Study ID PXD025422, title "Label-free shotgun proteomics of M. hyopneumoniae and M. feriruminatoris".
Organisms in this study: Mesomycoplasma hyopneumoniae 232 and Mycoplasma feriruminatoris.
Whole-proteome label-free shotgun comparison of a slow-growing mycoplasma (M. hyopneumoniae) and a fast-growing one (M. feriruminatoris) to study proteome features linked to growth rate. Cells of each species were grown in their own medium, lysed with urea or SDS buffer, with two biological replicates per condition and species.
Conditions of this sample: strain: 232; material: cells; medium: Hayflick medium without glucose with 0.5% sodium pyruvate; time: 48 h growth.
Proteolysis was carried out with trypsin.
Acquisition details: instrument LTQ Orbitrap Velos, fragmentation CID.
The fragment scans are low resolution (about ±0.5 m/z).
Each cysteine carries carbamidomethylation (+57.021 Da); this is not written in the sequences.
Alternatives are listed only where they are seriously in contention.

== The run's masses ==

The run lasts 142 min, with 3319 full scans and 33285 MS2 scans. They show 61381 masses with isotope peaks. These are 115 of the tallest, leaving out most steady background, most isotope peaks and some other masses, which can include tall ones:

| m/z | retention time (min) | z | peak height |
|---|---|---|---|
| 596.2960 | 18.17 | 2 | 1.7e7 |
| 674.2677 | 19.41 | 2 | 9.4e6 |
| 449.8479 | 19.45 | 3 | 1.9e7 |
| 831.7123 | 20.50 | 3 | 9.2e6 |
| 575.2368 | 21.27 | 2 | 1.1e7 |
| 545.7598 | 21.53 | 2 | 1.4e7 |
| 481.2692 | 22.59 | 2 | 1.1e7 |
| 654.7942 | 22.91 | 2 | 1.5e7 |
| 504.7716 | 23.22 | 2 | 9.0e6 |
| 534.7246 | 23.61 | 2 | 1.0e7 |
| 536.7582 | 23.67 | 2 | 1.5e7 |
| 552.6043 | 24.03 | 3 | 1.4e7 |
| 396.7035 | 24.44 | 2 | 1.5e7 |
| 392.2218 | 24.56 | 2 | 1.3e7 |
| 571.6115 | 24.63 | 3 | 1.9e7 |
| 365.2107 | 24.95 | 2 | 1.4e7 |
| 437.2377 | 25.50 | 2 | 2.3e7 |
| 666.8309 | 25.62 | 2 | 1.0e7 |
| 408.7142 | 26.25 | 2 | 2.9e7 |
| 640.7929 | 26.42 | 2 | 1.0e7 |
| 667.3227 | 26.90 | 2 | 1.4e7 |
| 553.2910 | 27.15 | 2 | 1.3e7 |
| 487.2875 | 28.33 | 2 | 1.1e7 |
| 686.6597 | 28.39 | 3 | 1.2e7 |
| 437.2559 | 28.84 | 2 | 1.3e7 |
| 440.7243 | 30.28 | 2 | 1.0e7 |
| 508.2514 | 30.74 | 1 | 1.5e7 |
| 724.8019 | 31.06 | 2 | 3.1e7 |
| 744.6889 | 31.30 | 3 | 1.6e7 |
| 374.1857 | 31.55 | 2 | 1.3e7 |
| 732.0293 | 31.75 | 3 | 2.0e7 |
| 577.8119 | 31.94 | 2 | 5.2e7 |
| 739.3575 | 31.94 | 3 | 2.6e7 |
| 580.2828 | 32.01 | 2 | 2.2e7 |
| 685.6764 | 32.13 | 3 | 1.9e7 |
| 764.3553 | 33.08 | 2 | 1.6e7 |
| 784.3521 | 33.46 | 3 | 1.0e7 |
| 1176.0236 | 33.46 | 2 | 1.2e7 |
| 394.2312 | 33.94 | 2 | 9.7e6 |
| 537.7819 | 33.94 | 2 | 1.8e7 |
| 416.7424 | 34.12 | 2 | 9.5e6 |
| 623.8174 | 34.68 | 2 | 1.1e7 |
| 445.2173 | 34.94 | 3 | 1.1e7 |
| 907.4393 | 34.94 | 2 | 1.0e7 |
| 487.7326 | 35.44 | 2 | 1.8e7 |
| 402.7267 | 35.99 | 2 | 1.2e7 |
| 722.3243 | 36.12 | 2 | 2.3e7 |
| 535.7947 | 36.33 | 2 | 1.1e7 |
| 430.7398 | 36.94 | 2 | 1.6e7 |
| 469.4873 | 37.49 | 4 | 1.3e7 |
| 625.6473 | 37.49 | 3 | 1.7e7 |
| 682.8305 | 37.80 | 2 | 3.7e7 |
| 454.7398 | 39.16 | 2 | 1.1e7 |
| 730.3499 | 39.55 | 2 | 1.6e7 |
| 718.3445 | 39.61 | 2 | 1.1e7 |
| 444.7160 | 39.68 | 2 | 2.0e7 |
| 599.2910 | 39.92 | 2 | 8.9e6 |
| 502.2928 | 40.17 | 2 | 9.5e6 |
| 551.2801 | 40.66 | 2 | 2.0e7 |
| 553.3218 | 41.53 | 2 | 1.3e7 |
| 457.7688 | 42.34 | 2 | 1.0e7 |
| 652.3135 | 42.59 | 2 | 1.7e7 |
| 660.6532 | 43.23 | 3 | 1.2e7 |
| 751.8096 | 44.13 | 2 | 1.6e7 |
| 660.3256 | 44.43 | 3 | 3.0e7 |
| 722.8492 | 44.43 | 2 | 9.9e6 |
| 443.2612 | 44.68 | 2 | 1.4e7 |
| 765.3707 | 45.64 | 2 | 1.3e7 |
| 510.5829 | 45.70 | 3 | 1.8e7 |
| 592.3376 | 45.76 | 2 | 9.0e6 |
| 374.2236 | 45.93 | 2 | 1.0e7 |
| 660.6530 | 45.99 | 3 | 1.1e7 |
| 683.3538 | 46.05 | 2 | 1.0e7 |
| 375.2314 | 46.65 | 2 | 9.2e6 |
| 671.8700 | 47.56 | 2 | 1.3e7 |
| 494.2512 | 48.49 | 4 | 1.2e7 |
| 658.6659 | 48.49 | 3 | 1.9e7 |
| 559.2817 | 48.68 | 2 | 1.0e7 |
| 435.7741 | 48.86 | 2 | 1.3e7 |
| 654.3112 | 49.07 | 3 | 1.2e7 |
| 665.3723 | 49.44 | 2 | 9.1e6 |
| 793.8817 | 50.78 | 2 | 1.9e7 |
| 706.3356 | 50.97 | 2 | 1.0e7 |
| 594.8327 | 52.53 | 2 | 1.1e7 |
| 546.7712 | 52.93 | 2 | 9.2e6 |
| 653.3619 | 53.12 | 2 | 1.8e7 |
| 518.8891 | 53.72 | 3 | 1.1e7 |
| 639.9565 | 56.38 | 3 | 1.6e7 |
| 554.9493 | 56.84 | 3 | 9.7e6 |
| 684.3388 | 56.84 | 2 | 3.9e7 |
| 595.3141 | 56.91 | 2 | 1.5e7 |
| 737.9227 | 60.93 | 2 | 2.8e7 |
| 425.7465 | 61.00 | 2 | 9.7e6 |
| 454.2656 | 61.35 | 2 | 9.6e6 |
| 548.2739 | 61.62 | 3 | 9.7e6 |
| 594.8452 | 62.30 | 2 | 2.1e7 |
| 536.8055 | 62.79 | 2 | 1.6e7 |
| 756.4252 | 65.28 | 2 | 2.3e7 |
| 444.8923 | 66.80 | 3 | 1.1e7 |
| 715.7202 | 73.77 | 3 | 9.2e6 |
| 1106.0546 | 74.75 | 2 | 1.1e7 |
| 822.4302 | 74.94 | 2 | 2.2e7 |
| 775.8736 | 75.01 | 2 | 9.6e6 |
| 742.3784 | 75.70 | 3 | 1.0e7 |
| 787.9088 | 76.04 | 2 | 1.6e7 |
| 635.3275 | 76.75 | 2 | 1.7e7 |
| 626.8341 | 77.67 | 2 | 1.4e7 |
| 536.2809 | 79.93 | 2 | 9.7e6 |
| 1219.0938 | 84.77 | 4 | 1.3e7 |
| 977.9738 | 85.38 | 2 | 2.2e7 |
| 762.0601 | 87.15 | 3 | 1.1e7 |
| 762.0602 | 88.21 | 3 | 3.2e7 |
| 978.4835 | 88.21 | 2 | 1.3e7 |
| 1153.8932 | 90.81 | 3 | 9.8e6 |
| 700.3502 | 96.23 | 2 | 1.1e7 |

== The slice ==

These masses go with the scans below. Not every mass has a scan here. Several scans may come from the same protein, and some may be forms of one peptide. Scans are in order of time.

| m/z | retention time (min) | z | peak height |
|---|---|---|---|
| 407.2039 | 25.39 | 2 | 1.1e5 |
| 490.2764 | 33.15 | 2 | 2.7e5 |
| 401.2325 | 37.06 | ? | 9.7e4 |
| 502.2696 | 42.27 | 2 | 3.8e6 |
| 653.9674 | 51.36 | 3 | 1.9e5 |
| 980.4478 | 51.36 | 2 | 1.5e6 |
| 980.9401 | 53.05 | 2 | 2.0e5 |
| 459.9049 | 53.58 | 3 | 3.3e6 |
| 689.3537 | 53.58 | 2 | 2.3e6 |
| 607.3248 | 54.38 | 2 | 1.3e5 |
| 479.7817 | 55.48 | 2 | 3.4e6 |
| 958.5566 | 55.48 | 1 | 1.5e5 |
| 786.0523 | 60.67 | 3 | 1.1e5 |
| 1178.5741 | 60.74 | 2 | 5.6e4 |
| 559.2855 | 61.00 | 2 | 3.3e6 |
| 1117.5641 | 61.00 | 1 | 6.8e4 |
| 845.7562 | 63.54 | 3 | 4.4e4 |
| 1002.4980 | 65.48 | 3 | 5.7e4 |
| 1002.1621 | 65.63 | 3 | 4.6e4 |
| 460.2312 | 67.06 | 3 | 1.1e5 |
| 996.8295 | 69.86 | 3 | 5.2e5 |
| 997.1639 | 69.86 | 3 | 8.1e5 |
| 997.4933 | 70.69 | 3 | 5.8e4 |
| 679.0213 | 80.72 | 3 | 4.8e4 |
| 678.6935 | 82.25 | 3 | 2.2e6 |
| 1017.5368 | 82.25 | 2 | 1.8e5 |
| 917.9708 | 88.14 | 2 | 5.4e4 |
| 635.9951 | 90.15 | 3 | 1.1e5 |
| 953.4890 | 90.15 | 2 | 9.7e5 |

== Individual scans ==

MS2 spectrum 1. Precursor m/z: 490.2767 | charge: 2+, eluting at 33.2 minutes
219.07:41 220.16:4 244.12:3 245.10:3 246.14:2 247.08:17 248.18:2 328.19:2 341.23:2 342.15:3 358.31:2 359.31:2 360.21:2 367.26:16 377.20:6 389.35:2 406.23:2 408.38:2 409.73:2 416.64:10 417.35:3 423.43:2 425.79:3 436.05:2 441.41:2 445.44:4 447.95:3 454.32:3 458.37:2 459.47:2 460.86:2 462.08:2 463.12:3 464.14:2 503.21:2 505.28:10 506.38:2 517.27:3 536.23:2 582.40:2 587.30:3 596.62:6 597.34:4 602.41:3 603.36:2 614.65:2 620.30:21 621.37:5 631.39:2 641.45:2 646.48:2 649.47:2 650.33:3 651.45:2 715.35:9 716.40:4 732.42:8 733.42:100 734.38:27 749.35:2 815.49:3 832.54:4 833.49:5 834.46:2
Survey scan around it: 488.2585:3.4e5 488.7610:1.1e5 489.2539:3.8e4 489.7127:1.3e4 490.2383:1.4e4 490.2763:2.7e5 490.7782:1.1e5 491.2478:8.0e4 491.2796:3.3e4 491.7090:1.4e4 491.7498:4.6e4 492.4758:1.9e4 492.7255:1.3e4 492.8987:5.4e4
Assignment: FVLDKTEK 98%
Fragment matches: 733.42: y6; 219.07: a2; 734.38: y6 isotope; 620.30: y5; 247.08: b2; 367.26: y6^2+; 416.64: y7^2+; 505.28: y4; 715.35: y6-H2O; 377.20: y3; 833.49: b7; 621.37: y5 isotope; 832.54: y7; 602.41: y5-H2O; 342.15: b3-H2O; 506.38: y4 isotope; 834.46: b7 isotope

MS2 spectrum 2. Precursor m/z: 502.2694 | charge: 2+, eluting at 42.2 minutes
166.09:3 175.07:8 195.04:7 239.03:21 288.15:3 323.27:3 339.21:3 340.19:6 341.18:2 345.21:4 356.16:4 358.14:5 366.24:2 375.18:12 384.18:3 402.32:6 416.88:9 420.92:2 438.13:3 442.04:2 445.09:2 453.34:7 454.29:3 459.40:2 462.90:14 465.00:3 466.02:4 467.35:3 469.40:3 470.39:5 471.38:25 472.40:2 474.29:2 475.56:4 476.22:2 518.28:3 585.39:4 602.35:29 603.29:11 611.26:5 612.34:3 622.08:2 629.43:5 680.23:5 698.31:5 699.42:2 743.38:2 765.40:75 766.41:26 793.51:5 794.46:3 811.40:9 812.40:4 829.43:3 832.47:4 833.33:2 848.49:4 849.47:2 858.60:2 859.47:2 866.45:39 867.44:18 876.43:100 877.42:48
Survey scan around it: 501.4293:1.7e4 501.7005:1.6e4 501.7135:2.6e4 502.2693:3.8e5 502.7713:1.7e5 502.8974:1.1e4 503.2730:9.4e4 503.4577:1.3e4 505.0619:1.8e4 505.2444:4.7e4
Assignment: HTYNISLR 95%
Fragment matches: 765.40: y6; 866.45: y7; 602.35: y5; 766.41: y6 isotope; 239.03: b2; 867.44: y7 isotope; 375.18: y3; 603.29: y5 isotope; 811.40: b7-H2O; 175.07: y1; 611.26: b5-H2O; 629.43: b5; 698.31: b6-H2O; 358.14: y3-NH3; 848.49: y7-H2O; 384.18: b3-H2O; 288.15: y2; 829.43: b7

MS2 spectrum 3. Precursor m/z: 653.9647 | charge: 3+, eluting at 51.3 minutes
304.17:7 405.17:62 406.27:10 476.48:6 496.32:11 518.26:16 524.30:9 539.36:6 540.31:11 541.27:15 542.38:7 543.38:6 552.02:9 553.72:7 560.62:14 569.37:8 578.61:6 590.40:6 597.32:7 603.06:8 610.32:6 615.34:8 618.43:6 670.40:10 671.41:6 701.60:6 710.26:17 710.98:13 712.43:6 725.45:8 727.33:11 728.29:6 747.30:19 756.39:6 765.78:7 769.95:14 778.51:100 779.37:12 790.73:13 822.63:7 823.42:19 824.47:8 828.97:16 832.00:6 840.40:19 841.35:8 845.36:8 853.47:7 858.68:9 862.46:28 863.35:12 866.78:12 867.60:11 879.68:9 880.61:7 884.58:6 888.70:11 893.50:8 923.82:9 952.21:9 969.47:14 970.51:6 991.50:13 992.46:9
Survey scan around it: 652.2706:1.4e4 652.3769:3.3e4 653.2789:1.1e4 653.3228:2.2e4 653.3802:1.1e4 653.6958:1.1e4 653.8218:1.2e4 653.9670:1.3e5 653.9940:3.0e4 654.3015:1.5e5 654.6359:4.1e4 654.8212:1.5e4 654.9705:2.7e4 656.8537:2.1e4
Assignment: AINNQEGLEEDDNITER 90%
Fragment matches: 778.51: b14^2+; 405.17: y3; 862.46: y7; 747.30: y6; 840.40: b8; 710.26: b7-NH3 or y12^2+; 828.97: b15^2+; 518.26: y4; 541.27: b5; 560.62: y9^2+; 969.47: b9; 991.50: y8; 863.35: y7 isotope; 496.32: y8^2+; 727.33: b7; 888.70: y15^2+; 670.40: b6; 406.27: y3 isotope; 992.46: y8 isotope; 615.34: y5-NH3; 893.50: b16^2+; 841.35: b8 isotope; 845.36: y7-NH3; 542.38: b5 isotope; 304.17: y2; 970.51: b9 isotope; 728.29: b7 isotope

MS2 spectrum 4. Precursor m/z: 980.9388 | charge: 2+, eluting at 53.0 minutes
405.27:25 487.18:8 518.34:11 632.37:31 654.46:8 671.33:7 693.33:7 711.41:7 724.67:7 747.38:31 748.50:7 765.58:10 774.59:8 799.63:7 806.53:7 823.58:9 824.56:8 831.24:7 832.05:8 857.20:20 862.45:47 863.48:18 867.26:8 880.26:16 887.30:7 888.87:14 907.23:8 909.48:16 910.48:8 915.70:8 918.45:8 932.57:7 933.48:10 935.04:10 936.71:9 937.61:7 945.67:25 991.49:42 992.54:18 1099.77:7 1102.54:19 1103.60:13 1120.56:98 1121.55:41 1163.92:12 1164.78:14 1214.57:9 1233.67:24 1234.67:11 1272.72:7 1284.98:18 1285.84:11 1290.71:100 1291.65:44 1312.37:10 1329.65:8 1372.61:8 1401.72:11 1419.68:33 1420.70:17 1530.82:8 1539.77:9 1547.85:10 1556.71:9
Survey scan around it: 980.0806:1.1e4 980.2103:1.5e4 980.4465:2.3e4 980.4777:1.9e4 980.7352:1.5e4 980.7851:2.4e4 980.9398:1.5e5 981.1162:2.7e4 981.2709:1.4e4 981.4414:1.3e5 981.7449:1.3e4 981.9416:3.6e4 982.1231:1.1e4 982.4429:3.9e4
Assignment: AIN(+0.98)NQEGLEEDDNITER 50%; AINN(+0.98)QEGLEEDDNITER 45%
The doubt is over which residue is modified.
Fragment matches (best match): 1290.71: y11; 1120.56: y9; 862.45: y7; 1291.65: y11 isotope; 991.49: y8; 1121.55: y9 isotope; 1419.68: y12; 747.38: y6; 632.37: y5; 405.27: y3; 945.67: y16^2+; 1233.67: y10; 1102.54: y9-H2O; 992.54: y8 isotope; 863.48: y7 isotope; 1420.70: y12 isotope; 888.87: y15^2+; 1103.60: y9-H2O isotope; 1401.72: y12-H2O; 1234.67: y10 isotope; 518.34: y4; 1547.85: y13; 765.58: y13-H2O^2+; 1539.77: b14-NH3; 1556.71: b14; 1214.57: b11; 936.71: y16-H2O^2+; 654.46: b6-NH3; 1530.82: y13-NH3; 1329.65: b12; 774.59: y13^2+; 711.41: b7-NH3; 748.50: y6 isotope; 1272.72: y11-H2O; 671.33: b6

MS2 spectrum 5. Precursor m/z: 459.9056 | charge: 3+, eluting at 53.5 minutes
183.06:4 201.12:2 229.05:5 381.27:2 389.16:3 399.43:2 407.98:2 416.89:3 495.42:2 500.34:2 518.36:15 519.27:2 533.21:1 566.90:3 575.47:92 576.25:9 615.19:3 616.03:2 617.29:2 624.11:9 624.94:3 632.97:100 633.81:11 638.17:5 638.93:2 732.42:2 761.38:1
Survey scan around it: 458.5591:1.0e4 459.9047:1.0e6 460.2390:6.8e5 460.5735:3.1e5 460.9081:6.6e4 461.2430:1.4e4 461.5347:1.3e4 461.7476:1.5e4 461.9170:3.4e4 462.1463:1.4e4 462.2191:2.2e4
Assignment: LDNFRDVEIEK 99%
Fragment matches: 632.97: y10^2+; 575.47: y9^2+; 518.36: y8^2+ or y4; 624.11: y10-H2O^2+ or y10-NH3^2+; 229.05: b2; 389.16: y3; 201.12: a2; 617.29: y5; 732.42: y6; 761.38: b6

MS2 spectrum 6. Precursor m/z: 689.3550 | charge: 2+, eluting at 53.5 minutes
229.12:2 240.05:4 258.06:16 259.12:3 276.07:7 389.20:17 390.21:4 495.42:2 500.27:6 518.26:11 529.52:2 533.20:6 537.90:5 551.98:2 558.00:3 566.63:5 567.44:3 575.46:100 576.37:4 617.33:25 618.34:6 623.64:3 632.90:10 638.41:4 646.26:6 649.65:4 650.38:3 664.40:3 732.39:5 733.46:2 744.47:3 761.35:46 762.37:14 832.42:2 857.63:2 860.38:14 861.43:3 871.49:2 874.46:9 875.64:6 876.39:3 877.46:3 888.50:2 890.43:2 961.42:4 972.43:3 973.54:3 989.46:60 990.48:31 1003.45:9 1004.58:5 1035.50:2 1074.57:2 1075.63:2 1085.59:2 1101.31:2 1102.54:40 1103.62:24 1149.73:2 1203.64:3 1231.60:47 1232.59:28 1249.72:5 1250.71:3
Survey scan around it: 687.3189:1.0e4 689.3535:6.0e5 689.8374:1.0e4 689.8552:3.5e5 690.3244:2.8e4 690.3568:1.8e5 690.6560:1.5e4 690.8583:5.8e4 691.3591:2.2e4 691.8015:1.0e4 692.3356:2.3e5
Same neutral mass as scan 5, in a different charge state and at about the same time. The peaks in common include that scan's b2, b6, y3, y5, y6, y9^2+ and y10^2+.
Assignment: LDNFRDVEIEK 99%
Fragment matches: 575.46: y9^2+; 989.46: b8; 1231.60: b10; 761.35: b6; 1102.54: b9; 990.48: b8 isotope; 1232.59: b10 isotope; 617.33: y5; 1103.62: b9 isotope; 389.20: y3; 258.06: y2-H2O; 860.38: b7; 762.37: b6 isotope; 518.26: y4; 632.90: y10^2+; 276.07: y2; 646.26: b5; 500.27: y4-H2O; 732.39: y6; 961.42: a8; 390.21: y3 isotope; 861.43: b7 isotope; 972.43: b8-NH3; 1074.57: a9; 1035.50: y8; 733.46: y6 isotope; 1085.59: b9-NH3; 832.42: a7; 229.12: b2; 888.50: y7; 871.49: y7-NH3

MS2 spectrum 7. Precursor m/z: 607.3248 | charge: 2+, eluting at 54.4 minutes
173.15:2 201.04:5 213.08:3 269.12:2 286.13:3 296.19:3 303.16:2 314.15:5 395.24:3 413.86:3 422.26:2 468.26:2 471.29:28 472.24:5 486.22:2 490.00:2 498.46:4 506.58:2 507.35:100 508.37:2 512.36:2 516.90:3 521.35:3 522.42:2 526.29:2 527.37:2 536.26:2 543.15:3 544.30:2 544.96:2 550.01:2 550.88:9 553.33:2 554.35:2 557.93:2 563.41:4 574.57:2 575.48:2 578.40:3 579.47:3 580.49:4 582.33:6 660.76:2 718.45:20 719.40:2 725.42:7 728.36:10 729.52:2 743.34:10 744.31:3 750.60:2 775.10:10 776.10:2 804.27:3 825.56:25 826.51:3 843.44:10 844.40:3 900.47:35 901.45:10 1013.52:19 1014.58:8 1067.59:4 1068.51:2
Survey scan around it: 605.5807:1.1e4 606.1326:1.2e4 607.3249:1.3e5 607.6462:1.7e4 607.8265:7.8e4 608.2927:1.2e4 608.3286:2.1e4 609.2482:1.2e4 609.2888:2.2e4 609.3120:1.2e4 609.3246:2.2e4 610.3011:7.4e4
Assignment: SILGDQEPNIK 99%
Fragment matches: 507.35: y9^2+; 900.47: y8; 471.29: y4; 1013.52: y9; 843.44: y7; 901.45: y8 isotope; 743.34: b7; 728.36: y6; 1014.58: y9 isotope; 725.42: b7-H2O; 582.33: y5-H2O; 201.04: b2; 314.15: b3; 472.24: y4 isotope; 1067.59: b10; 744.31: b7 isotope; 296.19: b3-H2O; 286.13: a3; 844.40: y7 isotope; 173.15: a2; 1068.51: b10 isotope; 486.22: b5; 729.52: y6 isotope; 468.26: b5-H2O

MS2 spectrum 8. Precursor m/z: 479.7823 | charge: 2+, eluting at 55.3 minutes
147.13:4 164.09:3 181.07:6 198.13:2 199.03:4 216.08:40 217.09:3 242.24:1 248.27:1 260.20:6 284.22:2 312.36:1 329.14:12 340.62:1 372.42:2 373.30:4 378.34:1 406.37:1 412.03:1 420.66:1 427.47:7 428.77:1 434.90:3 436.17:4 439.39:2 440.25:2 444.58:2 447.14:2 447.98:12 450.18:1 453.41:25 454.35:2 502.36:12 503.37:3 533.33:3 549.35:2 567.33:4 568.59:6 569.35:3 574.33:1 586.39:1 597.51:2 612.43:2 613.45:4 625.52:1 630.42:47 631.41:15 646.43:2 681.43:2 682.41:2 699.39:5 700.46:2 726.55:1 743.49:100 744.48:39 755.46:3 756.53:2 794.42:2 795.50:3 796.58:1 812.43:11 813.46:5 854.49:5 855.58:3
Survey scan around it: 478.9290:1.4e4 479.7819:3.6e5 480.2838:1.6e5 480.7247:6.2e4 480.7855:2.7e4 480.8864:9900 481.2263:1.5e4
Assignment: SQIQELIK 99%
Fragment matches: 743.49: y6; 630.42: y5; 216.08: b2; 744.48: y6 isotope; 631.41: y5 isotope; 329.14: b3; 502.36: y4; 812.43: b7; 260.20: y2; 699.39: b6; 813.46: b7 isotope; 854.49: y7-NH3; 199.03: b2-NH3; 373.30: y3; 147.13: y1; 613.45: y5-NH3; 503.37: y4 isotope; 795.50: b7-NH3; 855.58: y7-NH3 isotope; 682.41: b6-NH3; 439.39: b4-H2O; 794.42: b7-H2O; 700.46: b6 isotope; 796.58: b7-NH3 isotope

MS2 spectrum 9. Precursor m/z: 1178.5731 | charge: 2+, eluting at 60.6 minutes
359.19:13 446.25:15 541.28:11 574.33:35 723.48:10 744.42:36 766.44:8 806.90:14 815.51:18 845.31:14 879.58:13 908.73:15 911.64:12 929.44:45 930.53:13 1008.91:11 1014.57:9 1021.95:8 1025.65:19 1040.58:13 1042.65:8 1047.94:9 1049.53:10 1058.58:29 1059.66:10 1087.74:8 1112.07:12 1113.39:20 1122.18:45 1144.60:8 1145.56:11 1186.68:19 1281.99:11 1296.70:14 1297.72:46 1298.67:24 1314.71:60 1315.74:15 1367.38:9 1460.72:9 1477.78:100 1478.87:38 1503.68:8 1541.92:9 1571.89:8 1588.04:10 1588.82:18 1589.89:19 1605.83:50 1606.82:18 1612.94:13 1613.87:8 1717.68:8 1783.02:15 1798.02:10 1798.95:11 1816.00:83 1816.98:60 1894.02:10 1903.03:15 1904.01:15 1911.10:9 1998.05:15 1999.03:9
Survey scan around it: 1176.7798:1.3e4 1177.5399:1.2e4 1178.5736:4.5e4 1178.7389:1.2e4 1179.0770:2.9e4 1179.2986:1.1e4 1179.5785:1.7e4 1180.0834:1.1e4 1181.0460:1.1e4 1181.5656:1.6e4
Assignment: LPENSPIQYQQENAGLGASPDK 99%
Fragment matches: 1477.78: y14; 1816.00: y17; 1816.98: y17 isotope; 1314.71: y13; 1605.83: y15; 1297.72: y13-NH3; 1122.18: y21^2+; 929.44: y10; 1478.87: y14 isotope; 744.42: y8; 574.33: y6; 1058.58: y11; 1589.89: y15-NH3 isotope; 1186.68: y12; 1025.65: b9-NH3; 815.51: y9; 1606.82: y15 isotope; 1588.82: y15-NH3; 1315.74: y13 isotope; 908.73: y17^2+; 446.25: y4; 1998.05: b19; 1783.02: b16; 1903.03: y18; 1904.01: y18 isotope; 1296.70: y13-H2O; 879.58: b8; 930.53: y10 isotope; 359.19: y3; 1612.94: b14; 1040.58: y11-H2O; 541.28: b5; 1894.02: b18-NH3; 723.48: a7; 1798.02: y17-H2O; 1059.66: y11 isotope; 1911.10: b18; 1460.72: y14-NH3; 1014.57: a9; 1541.92: b13; 1613.87: b14 isotope; 1042.65: b9

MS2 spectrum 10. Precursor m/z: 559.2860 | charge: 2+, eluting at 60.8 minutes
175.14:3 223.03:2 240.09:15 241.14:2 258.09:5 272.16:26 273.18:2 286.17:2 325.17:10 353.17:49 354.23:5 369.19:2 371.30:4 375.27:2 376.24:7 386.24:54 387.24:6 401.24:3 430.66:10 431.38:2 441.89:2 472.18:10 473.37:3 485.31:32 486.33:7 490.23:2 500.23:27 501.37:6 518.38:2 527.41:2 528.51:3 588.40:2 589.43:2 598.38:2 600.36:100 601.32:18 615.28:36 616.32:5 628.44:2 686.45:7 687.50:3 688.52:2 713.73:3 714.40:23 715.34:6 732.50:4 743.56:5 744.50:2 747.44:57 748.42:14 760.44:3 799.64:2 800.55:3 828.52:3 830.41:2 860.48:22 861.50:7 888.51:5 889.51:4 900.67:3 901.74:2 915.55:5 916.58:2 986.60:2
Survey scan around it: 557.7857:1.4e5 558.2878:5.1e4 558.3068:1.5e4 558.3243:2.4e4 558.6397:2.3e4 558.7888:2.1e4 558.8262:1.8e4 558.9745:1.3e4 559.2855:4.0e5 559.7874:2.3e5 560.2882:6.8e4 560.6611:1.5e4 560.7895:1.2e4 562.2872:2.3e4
Assignment: EQLFDVNPR 99%
Fragment matches: 600.36: y5; 747.44: y6; 386.24: y3; 353.17: b3-H2O; 615.28: b5-H2O; 485.31: y4; 500.23: b4-H2O; 272.16: y2; 714.40: b6-H2O; 860.48: y7; 601.32: y5 isotope; 240.09: b2-H2O; 748.42: y6 isotope; 430.66: y7^2+; 486.33: y4 isotope; 861.50: y7 isotope; 387.24: y3 isotope; 258.09: b2; 732.50: b6; 371.30: b3; 175.14: y1; 369.19: y3-NH3; 518.38: b4

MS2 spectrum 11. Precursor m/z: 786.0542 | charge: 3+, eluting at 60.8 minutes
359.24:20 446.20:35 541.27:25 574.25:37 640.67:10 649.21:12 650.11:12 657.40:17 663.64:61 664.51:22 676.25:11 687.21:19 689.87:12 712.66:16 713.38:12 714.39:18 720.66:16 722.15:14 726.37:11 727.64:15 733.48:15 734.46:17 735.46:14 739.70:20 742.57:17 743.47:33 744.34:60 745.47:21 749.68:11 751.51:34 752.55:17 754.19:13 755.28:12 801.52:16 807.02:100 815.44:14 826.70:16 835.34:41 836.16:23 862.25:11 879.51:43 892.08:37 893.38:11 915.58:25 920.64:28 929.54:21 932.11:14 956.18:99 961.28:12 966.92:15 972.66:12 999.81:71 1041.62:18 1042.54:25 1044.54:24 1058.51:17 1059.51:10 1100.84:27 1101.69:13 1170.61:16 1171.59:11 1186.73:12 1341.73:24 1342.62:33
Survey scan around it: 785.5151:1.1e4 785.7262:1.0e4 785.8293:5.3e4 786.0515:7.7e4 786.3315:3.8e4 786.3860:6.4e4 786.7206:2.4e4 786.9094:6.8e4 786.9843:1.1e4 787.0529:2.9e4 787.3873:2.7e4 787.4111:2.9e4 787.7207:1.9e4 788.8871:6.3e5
Same neutral mass as scan 9, at another charge and at about the same time. Recurring here: that scan's y3, y4, y6, y8, y9, y10, y11 and y12.
Assignment: LPENSPIQYQQENAGLGASPDK 99%
Fragment matches: 807.02: b14^2+; 956.18: b18^2+; 999.81: b19^2+; 744.34: y8; 879.51: b8; 835.34: b15^2+; 574.25: y6; 892.08: b16^2+; 446.20: y4; 751.51: b7; 920.64: b17^2+; 1042.54: b9; 541.27: b5; 745.47: y8 isotope; 929.54: y10; 739.70: y14^2+; 359.24: y3; 714.39: b12^2+; 1058.51: y11; 752.55: b7 isotope; 1170.61: b10; 733.48: b7-H2O; 815.44: y9; 650.11: b11^2+; 1186.73: y12; 1171.59: b10 isotope; 726.37: y8-H2O; 1059.51: y11 isotope

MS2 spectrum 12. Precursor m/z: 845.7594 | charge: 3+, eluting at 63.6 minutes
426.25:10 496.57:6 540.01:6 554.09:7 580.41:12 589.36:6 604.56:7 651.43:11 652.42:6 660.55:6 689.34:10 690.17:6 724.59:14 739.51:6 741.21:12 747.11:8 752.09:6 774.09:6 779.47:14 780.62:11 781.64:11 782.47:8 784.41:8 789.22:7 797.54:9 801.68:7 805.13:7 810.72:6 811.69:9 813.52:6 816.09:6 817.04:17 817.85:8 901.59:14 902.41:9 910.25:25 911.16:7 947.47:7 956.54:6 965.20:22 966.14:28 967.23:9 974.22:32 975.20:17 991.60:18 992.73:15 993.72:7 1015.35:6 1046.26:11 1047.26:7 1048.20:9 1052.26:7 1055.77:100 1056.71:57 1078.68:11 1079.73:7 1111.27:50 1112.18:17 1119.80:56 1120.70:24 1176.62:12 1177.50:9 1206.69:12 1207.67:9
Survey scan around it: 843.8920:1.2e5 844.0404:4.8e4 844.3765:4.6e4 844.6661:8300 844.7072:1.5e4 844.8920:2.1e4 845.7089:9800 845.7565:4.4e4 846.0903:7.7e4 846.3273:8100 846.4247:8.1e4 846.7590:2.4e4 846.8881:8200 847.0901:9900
Assignment: SPIQYQQENAGLGASPDKPYMIK 99%
Fragment matches: 1055.77: y19^2+; 1119.80: y20^2+; 974.22: y18^2+; 910.25: y17^2+; 965.20: y18-H2O^2+; 991.60: y8; 817.04: y22^3+; 779.47: y6; 724.59: y14^2+; 1206.69: y11; 781.64: y15^2+; 1078.68: y9; 651.43: y5; 689.34: y13^2+ or a6; 426.25: b4; 1207.67: y11 isotope; 1079.73: y9 isotope; 540.01: y9^2+; 956.54: b8-H2O; 660.55: y12^2+; 589.36: b5; 652.42: y5 isotope

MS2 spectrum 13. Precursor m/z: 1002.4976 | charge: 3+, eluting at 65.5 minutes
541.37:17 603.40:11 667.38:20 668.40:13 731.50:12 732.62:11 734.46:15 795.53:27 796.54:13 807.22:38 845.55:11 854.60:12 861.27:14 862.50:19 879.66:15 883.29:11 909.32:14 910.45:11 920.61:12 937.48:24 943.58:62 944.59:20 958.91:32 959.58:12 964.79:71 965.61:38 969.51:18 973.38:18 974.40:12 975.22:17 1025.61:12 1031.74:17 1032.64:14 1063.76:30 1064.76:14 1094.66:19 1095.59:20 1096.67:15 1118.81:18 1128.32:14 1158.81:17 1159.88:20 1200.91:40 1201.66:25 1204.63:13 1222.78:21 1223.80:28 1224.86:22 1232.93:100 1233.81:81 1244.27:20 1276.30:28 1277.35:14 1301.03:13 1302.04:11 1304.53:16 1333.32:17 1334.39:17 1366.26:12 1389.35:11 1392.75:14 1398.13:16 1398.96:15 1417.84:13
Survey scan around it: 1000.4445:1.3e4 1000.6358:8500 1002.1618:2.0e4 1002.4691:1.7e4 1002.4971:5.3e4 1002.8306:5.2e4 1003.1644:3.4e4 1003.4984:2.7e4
Assignment: LPENSPIQYQQENAGLGASPDKPYM(+15.99)IK selected as M+1 60%; LPENSPIQYQQENAGLGASPDKP(+15.99)YMIK selected as M+1 15%; LPENSPIQYQQEN(+0.98)AGLGASPDKPYM(+15.99)IK 15%
Fragment matches (best match): 1232.93: y22^2+; 964.79: y26^3+; 807.22: b14^2+; 1063.76: y19^2+; 1276.30: y23^2+; 795.53: y6; 1222.78: y11; 667.38: y5; 1094.66: y9; 862.50: b8-NH3; 541.37: b5; 1333.32: y24^2+; 1398.13: y25^2+; 879.66: b8; 734.46: b7-NH3; 1392.75: y13; 796.54: y6 isotope; 920.61: b17^2+; 1025.61: b9-NH3

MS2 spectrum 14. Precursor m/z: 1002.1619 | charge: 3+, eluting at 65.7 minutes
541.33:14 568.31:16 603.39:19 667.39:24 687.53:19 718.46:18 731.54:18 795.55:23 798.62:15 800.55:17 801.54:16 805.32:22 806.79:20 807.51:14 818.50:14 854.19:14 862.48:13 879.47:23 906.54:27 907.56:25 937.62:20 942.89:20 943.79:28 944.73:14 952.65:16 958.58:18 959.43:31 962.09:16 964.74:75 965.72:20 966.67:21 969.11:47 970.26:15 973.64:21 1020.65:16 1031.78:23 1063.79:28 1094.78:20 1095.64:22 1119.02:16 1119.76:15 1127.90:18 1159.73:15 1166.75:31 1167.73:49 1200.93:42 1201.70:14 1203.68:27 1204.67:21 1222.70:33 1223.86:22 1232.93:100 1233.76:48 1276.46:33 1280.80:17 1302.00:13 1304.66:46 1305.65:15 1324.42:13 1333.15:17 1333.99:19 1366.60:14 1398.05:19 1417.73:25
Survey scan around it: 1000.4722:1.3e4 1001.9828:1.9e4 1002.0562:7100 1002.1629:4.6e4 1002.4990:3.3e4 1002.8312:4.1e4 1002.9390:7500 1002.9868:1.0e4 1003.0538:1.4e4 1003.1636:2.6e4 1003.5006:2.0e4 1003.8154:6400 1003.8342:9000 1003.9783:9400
Relative to scan 11, the neutral mass is about 648.32 Da heavier. Shared peaks include that scan's b5 and b8. Moved by the same mass, divided by the ion's charge: scan 11's y4 to 1094.78 (y9 here), y6 to 1222.70 (y11 here), y14^2+ to 1063.79 (y19^2+ here).
Assignment: LPENSPIQYQQENAGLGASPDKPYM(+15.99)IK 70%; LPENSPIQYQQENAGLGASPDKP(+15.99)YMIK 15%
The doubt is over which residue is modified.
Fragment matches (best match): 1232.93: y22^2+; 964.74: y26^3+; 1276.46: y23^2+; 1222.70: y11; 1063.79: y19^2+; 667.39: y5; 879.47: b8; 795.55: y6; 1223.86: y11 isotope; 1094.78: y9; 1398.05: y25^2+; 1127.90: y20^2+; 1333.15: y24^2+; 854.19: y16^2+; 541.33: b5; 862.48: b8-NH3

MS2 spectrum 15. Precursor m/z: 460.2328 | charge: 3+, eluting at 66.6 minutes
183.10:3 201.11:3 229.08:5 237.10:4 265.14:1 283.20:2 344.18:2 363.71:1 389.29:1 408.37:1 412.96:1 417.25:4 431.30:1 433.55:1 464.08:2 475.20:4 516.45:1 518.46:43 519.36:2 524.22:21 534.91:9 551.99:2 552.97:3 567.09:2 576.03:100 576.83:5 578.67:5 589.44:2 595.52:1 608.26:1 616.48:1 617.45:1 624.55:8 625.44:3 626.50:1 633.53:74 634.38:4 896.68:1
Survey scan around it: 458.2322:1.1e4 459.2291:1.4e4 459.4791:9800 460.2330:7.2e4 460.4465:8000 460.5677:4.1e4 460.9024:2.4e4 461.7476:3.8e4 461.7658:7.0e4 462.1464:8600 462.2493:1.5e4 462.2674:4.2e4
Assignment: LDN(+0.98)FRDVEIEK 95%
Fragment matches: 576.03: y9^2+; 633.53: y10^2+; 518.46: y8^2+ or y4; 624.55: y10-H2O^2+; 229.08: b2; 201.11: a2

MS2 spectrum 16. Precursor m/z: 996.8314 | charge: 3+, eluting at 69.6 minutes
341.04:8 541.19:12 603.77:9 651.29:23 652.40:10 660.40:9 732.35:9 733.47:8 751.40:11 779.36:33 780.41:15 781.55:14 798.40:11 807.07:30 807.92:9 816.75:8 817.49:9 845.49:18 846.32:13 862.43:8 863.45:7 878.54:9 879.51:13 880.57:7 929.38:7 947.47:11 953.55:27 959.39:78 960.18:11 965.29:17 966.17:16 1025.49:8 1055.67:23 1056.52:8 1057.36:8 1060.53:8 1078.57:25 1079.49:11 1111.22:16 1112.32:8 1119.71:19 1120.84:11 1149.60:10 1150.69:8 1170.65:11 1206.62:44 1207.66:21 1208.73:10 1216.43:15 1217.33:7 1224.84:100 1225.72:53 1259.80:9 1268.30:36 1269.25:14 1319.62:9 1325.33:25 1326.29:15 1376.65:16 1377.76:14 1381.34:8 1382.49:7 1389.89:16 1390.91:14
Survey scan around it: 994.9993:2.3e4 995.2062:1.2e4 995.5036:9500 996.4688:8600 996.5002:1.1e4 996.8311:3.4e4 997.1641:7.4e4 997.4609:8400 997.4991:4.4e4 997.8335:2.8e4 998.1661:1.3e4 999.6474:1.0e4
Against scan 12, the neutral mass is about 453.22 Da heavier. Recurring here: scan 12's y5, y6, y9, y11, y12^2+, y19^2+, y20^2+ and y22^3+. Shifted by that mass: scan 12's b4 to 879.51 (b8 here).
Assignment: LPENSPIQYQQENAGLGASPDKPYMIK 99%
Fragment matches: 1224.84: y22^2+; 959.39: y26^3+; 1206.62: y11; 1268.30: y23^2+; 779.36: y6; 807.07: b14^2+; 1078.57: y9; 1325.33: y24^2+; 651.29: y5; 1055.67: y19^2+; 1207.66: y11 isotope; 1119.71: y20^2+; 1376.65: y13; 1389.89: y25^2+; 780.41: y6 isotope; 1377.76: y13 isotope; 879.51: b8; 541.19: b5; 1170.65: b10; 1079.49: y9 isotope; 751.40: b7; 1149.60: y10; 652.40: y5 isotope; 1319.62: y12; 603.77: y11^2+; 660.40: y12^2+; 816.75: y22^3+; 1060.53: y9-H2O; 1025.49: b9-NH3; 1150.69: y10 isotope; 862.43: b8-NH3; 880.57: b8 isotope

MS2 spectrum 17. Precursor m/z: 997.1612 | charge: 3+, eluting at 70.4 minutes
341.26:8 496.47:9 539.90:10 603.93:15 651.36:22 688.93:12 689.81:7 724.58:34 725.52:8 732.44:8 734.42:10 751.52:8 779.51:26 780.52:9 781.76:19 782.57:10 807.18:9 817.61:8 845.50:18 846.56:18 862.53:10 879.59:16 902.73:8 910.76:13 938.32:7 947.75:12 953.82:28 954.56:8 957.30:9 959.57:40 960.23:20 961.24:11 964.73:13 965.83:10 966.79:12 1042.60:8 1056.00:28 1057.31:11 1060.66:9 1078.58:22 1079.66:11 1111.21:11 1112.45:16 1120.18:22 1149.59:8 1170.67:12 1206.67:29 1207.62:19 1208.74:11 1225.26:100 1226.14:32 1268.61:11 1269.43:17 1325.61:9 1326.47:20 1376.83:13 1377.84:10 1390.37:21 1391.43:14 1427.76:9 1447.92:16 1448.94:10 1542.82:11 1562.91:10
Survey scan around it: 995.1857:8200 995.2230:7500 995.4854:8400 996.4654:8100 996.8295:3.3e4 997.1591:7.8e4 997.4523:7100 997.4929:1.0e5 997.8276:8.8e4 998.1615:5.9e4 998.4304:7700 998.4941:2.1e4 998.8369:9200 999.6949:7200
Against scan 16, this peptide measures about 0.99 Da heavier. The peaks in common include scan 16's y13, y19^2+, y20^2+, y22^2+, y23^2+, y24^2+, y25^2+ and y26^3+.
Assignment: LPENSPIQYQQEN(+0.98)AGLGASPDKPYMIK 95%
Fragment matches: 1225.26: y22^2+; 959.57: y26^3+; 724.58: y14^2+; 1206.67: y11; 1056.00: y19^2+; 779.51: y6; 1120.18: y20^2+; 1078.58: y9; 651.36: y5; 1390.37: y25^2+; 1207.62: y11 isotope; 879.59: b8; 1447.92: y14; 603.93: y11^2+; 910.76: y17^2+; 1376.83: y13; 1170.67: b10; 688.93: y13^2+; 1268.61: y23^2+; 1542.82: b13; 1079.66: y9 isotope; 1111.21: y20-H2O^2+; 1377.84: y13 isotope; 862.53: b8-NH3; 734.42: b7-NH3; 1562.91: y15; 1448.94: y14 isotope; 539.90: y9^2+; 496.47: y8^2+; 1325.61: y24^2+; 780.52: y6 isotope; 1427.76: b12; 1149.59: y10; 751.52: b7; 1042.60: b9

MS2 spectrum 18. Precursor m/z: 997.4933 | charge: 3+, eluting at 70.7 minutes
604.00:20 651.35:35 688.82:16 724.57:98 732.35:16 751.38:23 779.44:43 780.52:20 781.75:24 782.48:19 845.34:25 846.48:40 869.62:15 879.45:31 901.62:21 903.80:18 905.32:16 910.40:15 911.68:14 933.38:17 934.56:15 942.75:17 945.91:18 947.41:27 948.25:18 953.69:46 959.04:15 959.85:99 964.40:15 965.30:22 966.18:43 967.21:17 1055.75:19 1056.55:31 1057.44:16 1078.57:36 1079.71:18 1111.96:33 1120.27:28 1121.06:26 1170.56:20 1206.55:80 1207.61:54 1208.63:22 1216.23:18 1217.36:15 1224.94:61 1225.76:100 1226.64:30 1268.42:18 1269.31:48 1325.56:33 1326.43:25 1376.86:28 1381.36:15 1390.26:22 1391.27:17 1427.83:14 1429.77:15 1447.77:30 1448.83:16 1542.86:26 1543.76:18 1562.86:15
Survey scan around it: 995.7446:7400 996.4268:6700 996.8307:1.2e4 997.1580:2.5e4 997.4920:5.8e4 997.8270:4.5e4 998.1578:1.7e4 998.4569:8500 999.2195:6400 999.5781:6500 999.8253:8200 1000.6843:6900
Assignment: LPENSPIQYQQEN(+0.98)AGLGASPDKPYMIK selected as M+1 90%
Fragment matches: 959.85: y26^3+; 724.57: y14^2+; 1206.55: y11; 1224.94: y22^2+; 1207.61: y11 isotope; 779.44: y6; 846.48: y16^2+; 1078.57: y9; 651.35: y5; 1325.56: y24^2+; 879.45: b8; 1447.77: y14; 1376.86: y13; 1120.27: y20^2+; 947.41: b18-H2O^2+; 781.75: y15^2+; 751.38: b7; 1390.26: y25^2+; 901.62: y17-H2O^2+; 604.00: y11^2+; 780.52: y6 isotope; 1170.56: b10; 1079.71: y9 isotope; 1216.23: y22-H2O^2+; 688.82: y13^2+; 1448.83: y14 isotope; 1429.77: y14-H2O or y26-H2O^2+; 1562.86: y15; 1381.36: y25-H2O^2+; 910.40: y17^2+; 1427.83: b12

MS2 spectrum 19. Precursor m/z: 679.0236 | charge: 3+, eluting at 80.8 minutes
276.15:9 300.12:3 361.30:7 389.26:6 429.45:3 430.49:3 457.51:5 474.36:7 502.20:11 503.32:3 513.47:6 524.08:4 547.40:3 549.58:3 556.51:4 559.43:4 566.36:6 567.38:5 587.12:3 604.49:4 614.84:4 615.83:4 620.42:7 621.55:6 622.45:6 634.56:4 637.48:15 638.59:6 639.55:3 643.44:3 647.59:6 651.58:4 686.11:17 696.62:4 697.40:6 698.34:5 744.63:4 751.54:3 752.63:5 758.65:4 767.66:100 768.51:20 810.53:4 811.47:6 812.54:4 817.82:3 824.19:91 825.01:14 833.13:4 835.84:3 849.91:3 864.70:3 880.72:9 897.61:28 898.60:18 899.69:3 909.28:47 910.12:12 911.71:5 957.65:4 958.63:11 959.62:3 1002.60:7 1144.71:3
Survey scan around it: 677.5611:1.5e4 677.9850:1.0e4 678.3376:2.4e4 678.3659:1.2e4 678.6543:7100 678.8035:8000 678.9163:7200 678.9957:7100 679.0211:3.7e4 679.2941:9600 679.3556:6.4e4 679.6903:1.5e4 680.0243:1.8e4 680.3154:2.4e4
Assignment: AFGLLYPGVN(+0.98)EELEQARK 65%; AFGLLYPGVNEELEQ(+0.98)ARK 30%
The doubt is over which residue is modified.
Fragment matches (best match): 767.66: y13^2+ or b14^2+; 824.19: y14^2+; 909.28: y16^2+; 686.11: y12^2+; 637.48: y11^2+ or b12-H2O^2+; 502.20: y4 or b5; 880.72: y15^2+; 276.15: b3; 1002.60: y8; 389.26: b4; 559.43: y9^2+

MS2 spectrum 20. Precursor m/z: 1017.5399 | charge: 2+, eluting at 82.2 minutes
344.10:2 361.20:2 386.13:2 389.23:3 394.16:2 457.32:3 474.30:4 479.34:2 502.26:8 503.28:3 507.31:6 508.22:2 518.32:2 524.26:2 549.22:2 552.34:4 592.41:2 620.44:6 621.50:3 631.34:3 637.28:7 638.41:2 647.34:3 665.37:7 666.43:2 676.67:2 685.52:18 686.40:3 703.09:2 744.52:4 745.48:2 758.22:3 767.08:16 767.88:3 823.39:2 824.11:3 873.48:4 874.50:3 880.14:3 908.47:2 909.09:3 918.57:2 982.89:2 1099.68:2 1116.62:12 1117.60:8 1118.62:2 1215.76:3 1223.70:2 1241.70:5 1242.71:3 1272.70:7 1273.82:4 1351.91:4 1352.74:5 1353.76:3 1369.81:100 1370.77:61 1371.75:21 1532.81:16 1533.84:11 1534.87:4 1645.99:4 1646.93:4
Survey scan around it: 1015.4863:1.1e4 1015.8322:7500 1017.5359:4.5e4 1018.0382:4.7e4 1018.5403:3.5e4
Assignment: AFGLLYPGVNEELEQARK 99%
Fragment matches: 1369.81: y12; 1370.77: y12 isotope; 685.52: y12^2+; 767.08: y13^2+; 1532.81: y13 or b14; 1116.62: y9; 1117.60: y9 isotope; 665.37: b6; 1352.74: y12-NH3; 873.48: y7; 1645.99: y14; 1646.93: y14 isotope; 474.30: a5; 647.34: b6-H2O; 1353.76: y12-NH3 isotope; 1215.76: y10; 631.34: y5; 389.23: b4; 880.14: y15^2+; 823.39: y14^2+; 361.20: a4; 918.57: b9; 666.43: b6 isotope

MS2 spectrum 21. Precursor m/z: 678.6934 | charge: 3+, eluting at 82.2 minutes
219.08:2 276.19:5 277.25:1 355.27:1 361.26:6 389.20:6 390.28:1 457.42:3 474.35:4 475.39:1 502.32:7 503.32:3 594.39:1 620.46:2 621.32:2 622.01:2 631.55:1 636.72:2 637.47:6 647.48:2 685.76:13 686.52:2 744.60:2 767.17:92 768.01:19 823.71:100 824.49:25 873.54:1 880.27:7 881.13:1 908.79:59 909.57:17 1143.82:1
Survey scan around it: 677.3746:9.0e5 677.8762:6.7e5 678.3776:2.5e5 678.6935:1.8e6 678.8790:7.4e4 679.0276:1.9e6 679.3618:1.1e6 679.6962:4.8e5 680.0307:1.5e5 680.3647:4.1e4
The same neutral mass as scan 20, at another charge and at about the same time. The peaks in common include that scan's b4, y12^2+, y14^2+ and y15^2+.
Assignment: AFGLLYPGVNEELEQARK 99%
Fragment matches: 823.71: y14^2+; 767.17: y13^2+ or b14^2+; 908.79: y16^2+; 685.76: y12^2+; 880.27: y15^2+; 389.20: b4; 361.26: a4; 276.19: b3; 474.35: a5; 457.42: y12^3+; 219.08: b2; 647.48: b6-H2O; 390.28: b4 isotope

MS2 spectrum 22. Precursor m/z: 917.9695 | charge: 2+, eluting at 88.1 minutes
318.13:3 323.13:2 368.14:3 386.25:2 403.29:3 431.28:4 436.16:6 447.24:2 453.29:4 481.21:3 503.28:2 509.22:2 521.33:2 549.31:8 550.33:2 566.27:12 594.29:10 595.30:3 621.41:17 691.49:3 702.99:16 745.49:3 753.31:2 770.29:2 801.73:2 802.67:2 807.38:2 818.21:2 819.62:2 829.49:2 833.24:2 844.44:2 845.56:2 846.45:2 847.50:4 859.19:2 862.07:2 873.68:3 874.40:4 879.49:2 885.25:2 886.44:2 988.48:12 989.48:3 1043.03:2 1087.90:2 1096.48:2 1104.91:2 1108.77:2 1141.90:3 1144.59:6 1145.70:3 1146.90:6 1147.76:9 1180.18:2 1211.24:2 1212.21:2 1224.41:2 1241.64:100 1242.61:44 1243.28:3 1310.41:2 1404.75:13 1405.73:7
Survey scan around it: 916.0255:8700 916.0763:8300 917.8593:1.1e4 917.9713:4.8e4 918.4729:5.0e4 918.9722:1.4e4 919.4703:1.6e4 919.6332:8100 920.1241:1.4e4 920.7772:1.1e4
Assignment: FGLLYPGVNEELEQAR 99%
Fragment matches: 1241.64: y11; 1242.61: y11 isotope; 621.41: y11^2+; 702.99: y12^2+; 1404.75: y12; 566.27: a5; 988.48: y8; 594.29: b5; 1405.73: y12 isotope; 1144.59: y10; 431.28: b4; 847.50: b8; 874.40: y7; 989.48: y8 isotope; 691.49: b6; 1145.70: y10 isotope; 595.30: b5 isotope; 403.29: a4; 745.49: y6; 318.13: b3; 503.28: y4; 829.49: b8-H2O

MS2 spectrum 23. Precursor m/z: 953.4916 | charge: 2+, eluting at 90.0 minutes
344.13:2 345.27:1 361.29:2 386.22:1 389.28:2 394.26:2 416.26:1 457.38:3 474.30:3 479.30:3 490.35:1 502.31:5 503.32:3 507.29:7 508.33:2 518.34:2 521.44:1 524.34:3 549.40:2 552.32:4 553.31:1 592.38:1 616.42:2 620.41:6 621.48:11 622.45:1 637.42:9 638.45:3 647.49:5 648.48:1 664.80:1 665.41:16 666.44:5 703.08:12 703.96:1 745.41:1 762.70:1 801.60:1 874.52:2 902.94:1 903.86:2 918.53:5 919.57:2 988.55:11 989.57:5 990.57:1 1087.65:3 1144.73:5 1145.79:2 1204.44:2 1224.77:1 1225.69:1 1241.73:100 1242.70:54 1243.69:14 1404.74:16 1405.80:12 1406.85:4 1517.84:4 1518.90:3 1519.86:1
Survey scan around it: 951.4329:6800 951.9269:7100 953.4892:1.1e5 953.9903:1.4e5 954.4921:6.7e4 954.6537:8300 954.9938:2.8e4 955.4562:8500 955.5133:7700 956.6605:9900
Compared with scan 22, this peptide measures about 71.04 Da heavier. Recurring here: scan 22's y4, y7, y8, y11, y11^2+, y12 and y12^2+. Shifted by that mass: scan 22's b3 to 389.28 (b4 here), b4 to 502.31 (b5 here), b5 to 665.41 (b6 here), b8 to 918.53 (b9 here).
Assignment: AFGLLYPGVNEELEQAR 99%
Fragment matches: 1241.73: y11; 1242.70: y11 isotope; 1404.74: y12; 665.41: b6; 703.08: y12^2+; 1405.80: y12 isotope; 988.55: y8; 621.48: y11^2+; 637.42: a6; 666.44: b6 isotope; 918.53: b9; 502.31: b5; 989.57: y8 isotope; 647.49: b6-H2O; 1517.84: y13; 474.30: a5; 1518.90: y13 isotope; 503.32: y4; 1087.65: y9; 389.28: b4; 919.57: b9 isotope; 874.52: y7; 616.42: y5; 648.48: b6-H2O isotope

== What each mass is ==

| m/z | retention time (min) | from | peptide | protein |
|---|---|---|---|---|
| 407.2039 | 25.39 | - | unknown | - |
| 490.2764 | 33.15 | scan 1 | FVLDKTEK | mhp493 |
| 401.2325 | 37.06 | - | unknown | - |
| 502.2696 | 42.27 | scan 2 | HTYNISLR | mhp493 |
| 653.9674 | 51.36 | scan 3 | AINNQEGLEEDDNITER | mhp493 |
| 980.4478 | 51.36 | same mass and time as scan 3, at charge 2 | AINNQEGLEEDDNITER | mhp493 |
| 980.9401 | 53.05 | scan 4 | AIN(+0.98)NQEGLEEDDNITER (site uncertain) | mhp493 |
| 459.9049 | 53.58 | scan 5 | LDNFRDVEIEK | mhp493 |
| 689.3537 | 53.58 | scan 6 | LDNFRDVEIEK | mhp493 |
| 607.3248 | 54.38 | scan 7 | SILGDQEPNIK | mhp493 |
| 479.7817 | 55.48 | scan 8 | SQIQELIK | mhp493 |
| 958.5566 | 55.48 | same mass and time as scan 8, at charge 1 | SQIQELIK | mhp493 |
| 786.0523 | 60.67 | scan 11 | LPENSPIQYQQENAGLGASPDK | mhp493 |
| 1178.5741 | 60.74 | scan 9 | LPENSPIQYQQENAGLGASPDK | mhp493 |
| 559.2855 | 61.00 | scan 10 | EQLFDVNPR | mhp493 |
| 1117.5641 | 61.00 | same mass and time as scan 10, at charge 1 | EQLFDVNPR | mhp493 |
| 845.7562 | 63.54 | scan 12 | SPIQYQQENAGLGASPDKPYMIK | mhp493 |
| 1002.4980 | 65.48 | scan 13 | LPENSPIQYQQENAGLGASPDKPYM(+15.99)IK selected as M+1 (modification uncertain) | mhp493 |
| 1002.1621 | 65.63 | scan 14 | LPENSPIQYQQENAGLGASPDKPYM(+15.99)IK (site uncertain) | mhp493 |
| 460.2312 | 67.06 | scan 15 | LDN(+0.98)FRDVEIEK | mhp493 |
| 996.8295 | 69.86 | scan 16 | LPENSPIQYQQENAGLGASPDKPYMIK | mhp493 |
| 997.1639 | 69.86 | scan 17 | LPENSPIQYQQEN(+0.98)AGLGASPDKPYMIK | mhp493 |
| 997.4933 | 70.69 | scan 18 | LPENSPIQYQQEN(+0.98)AGLGASPDKPYMIK selected as M+1 | mhp493 |
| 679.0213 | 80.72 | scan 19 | AFGLLYPGVN(+0.98)EELEQARK (site uncertain) | mhp493 |
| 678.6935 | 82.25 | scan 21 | AFGLLYPGVNEELEQARK | mhp493 |
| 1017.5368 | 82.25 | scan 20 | AFGLLYPGVNEELEQARK | mhp493 |
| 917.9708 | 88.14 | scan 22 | FGLLYPGVNEELEQAR | mhp493 |
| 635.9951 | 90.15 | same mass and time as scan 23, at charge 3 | AFGLLYPGVNEELEQAR | mhp493 |
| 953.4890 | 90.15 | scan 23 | AFGLLYPGVNEELEQAR | mhp493 |

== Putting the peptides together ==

- Scans 1, 2, 3, 4, 5, 6, 7, 8, 9, 10, 11, 12, 13, 14, 15, 16, 17, 18, 19, 20, 21, 22 and 23: 13 peptides of Uncharacterized protein (mhp493, Q600G2, Mesomycoplasma hyopneumoniae). These scans cover residues 462-472, 483-511, 539-582, 594-601, 616-623, 626-634 and 646-653 of its 1879 residues.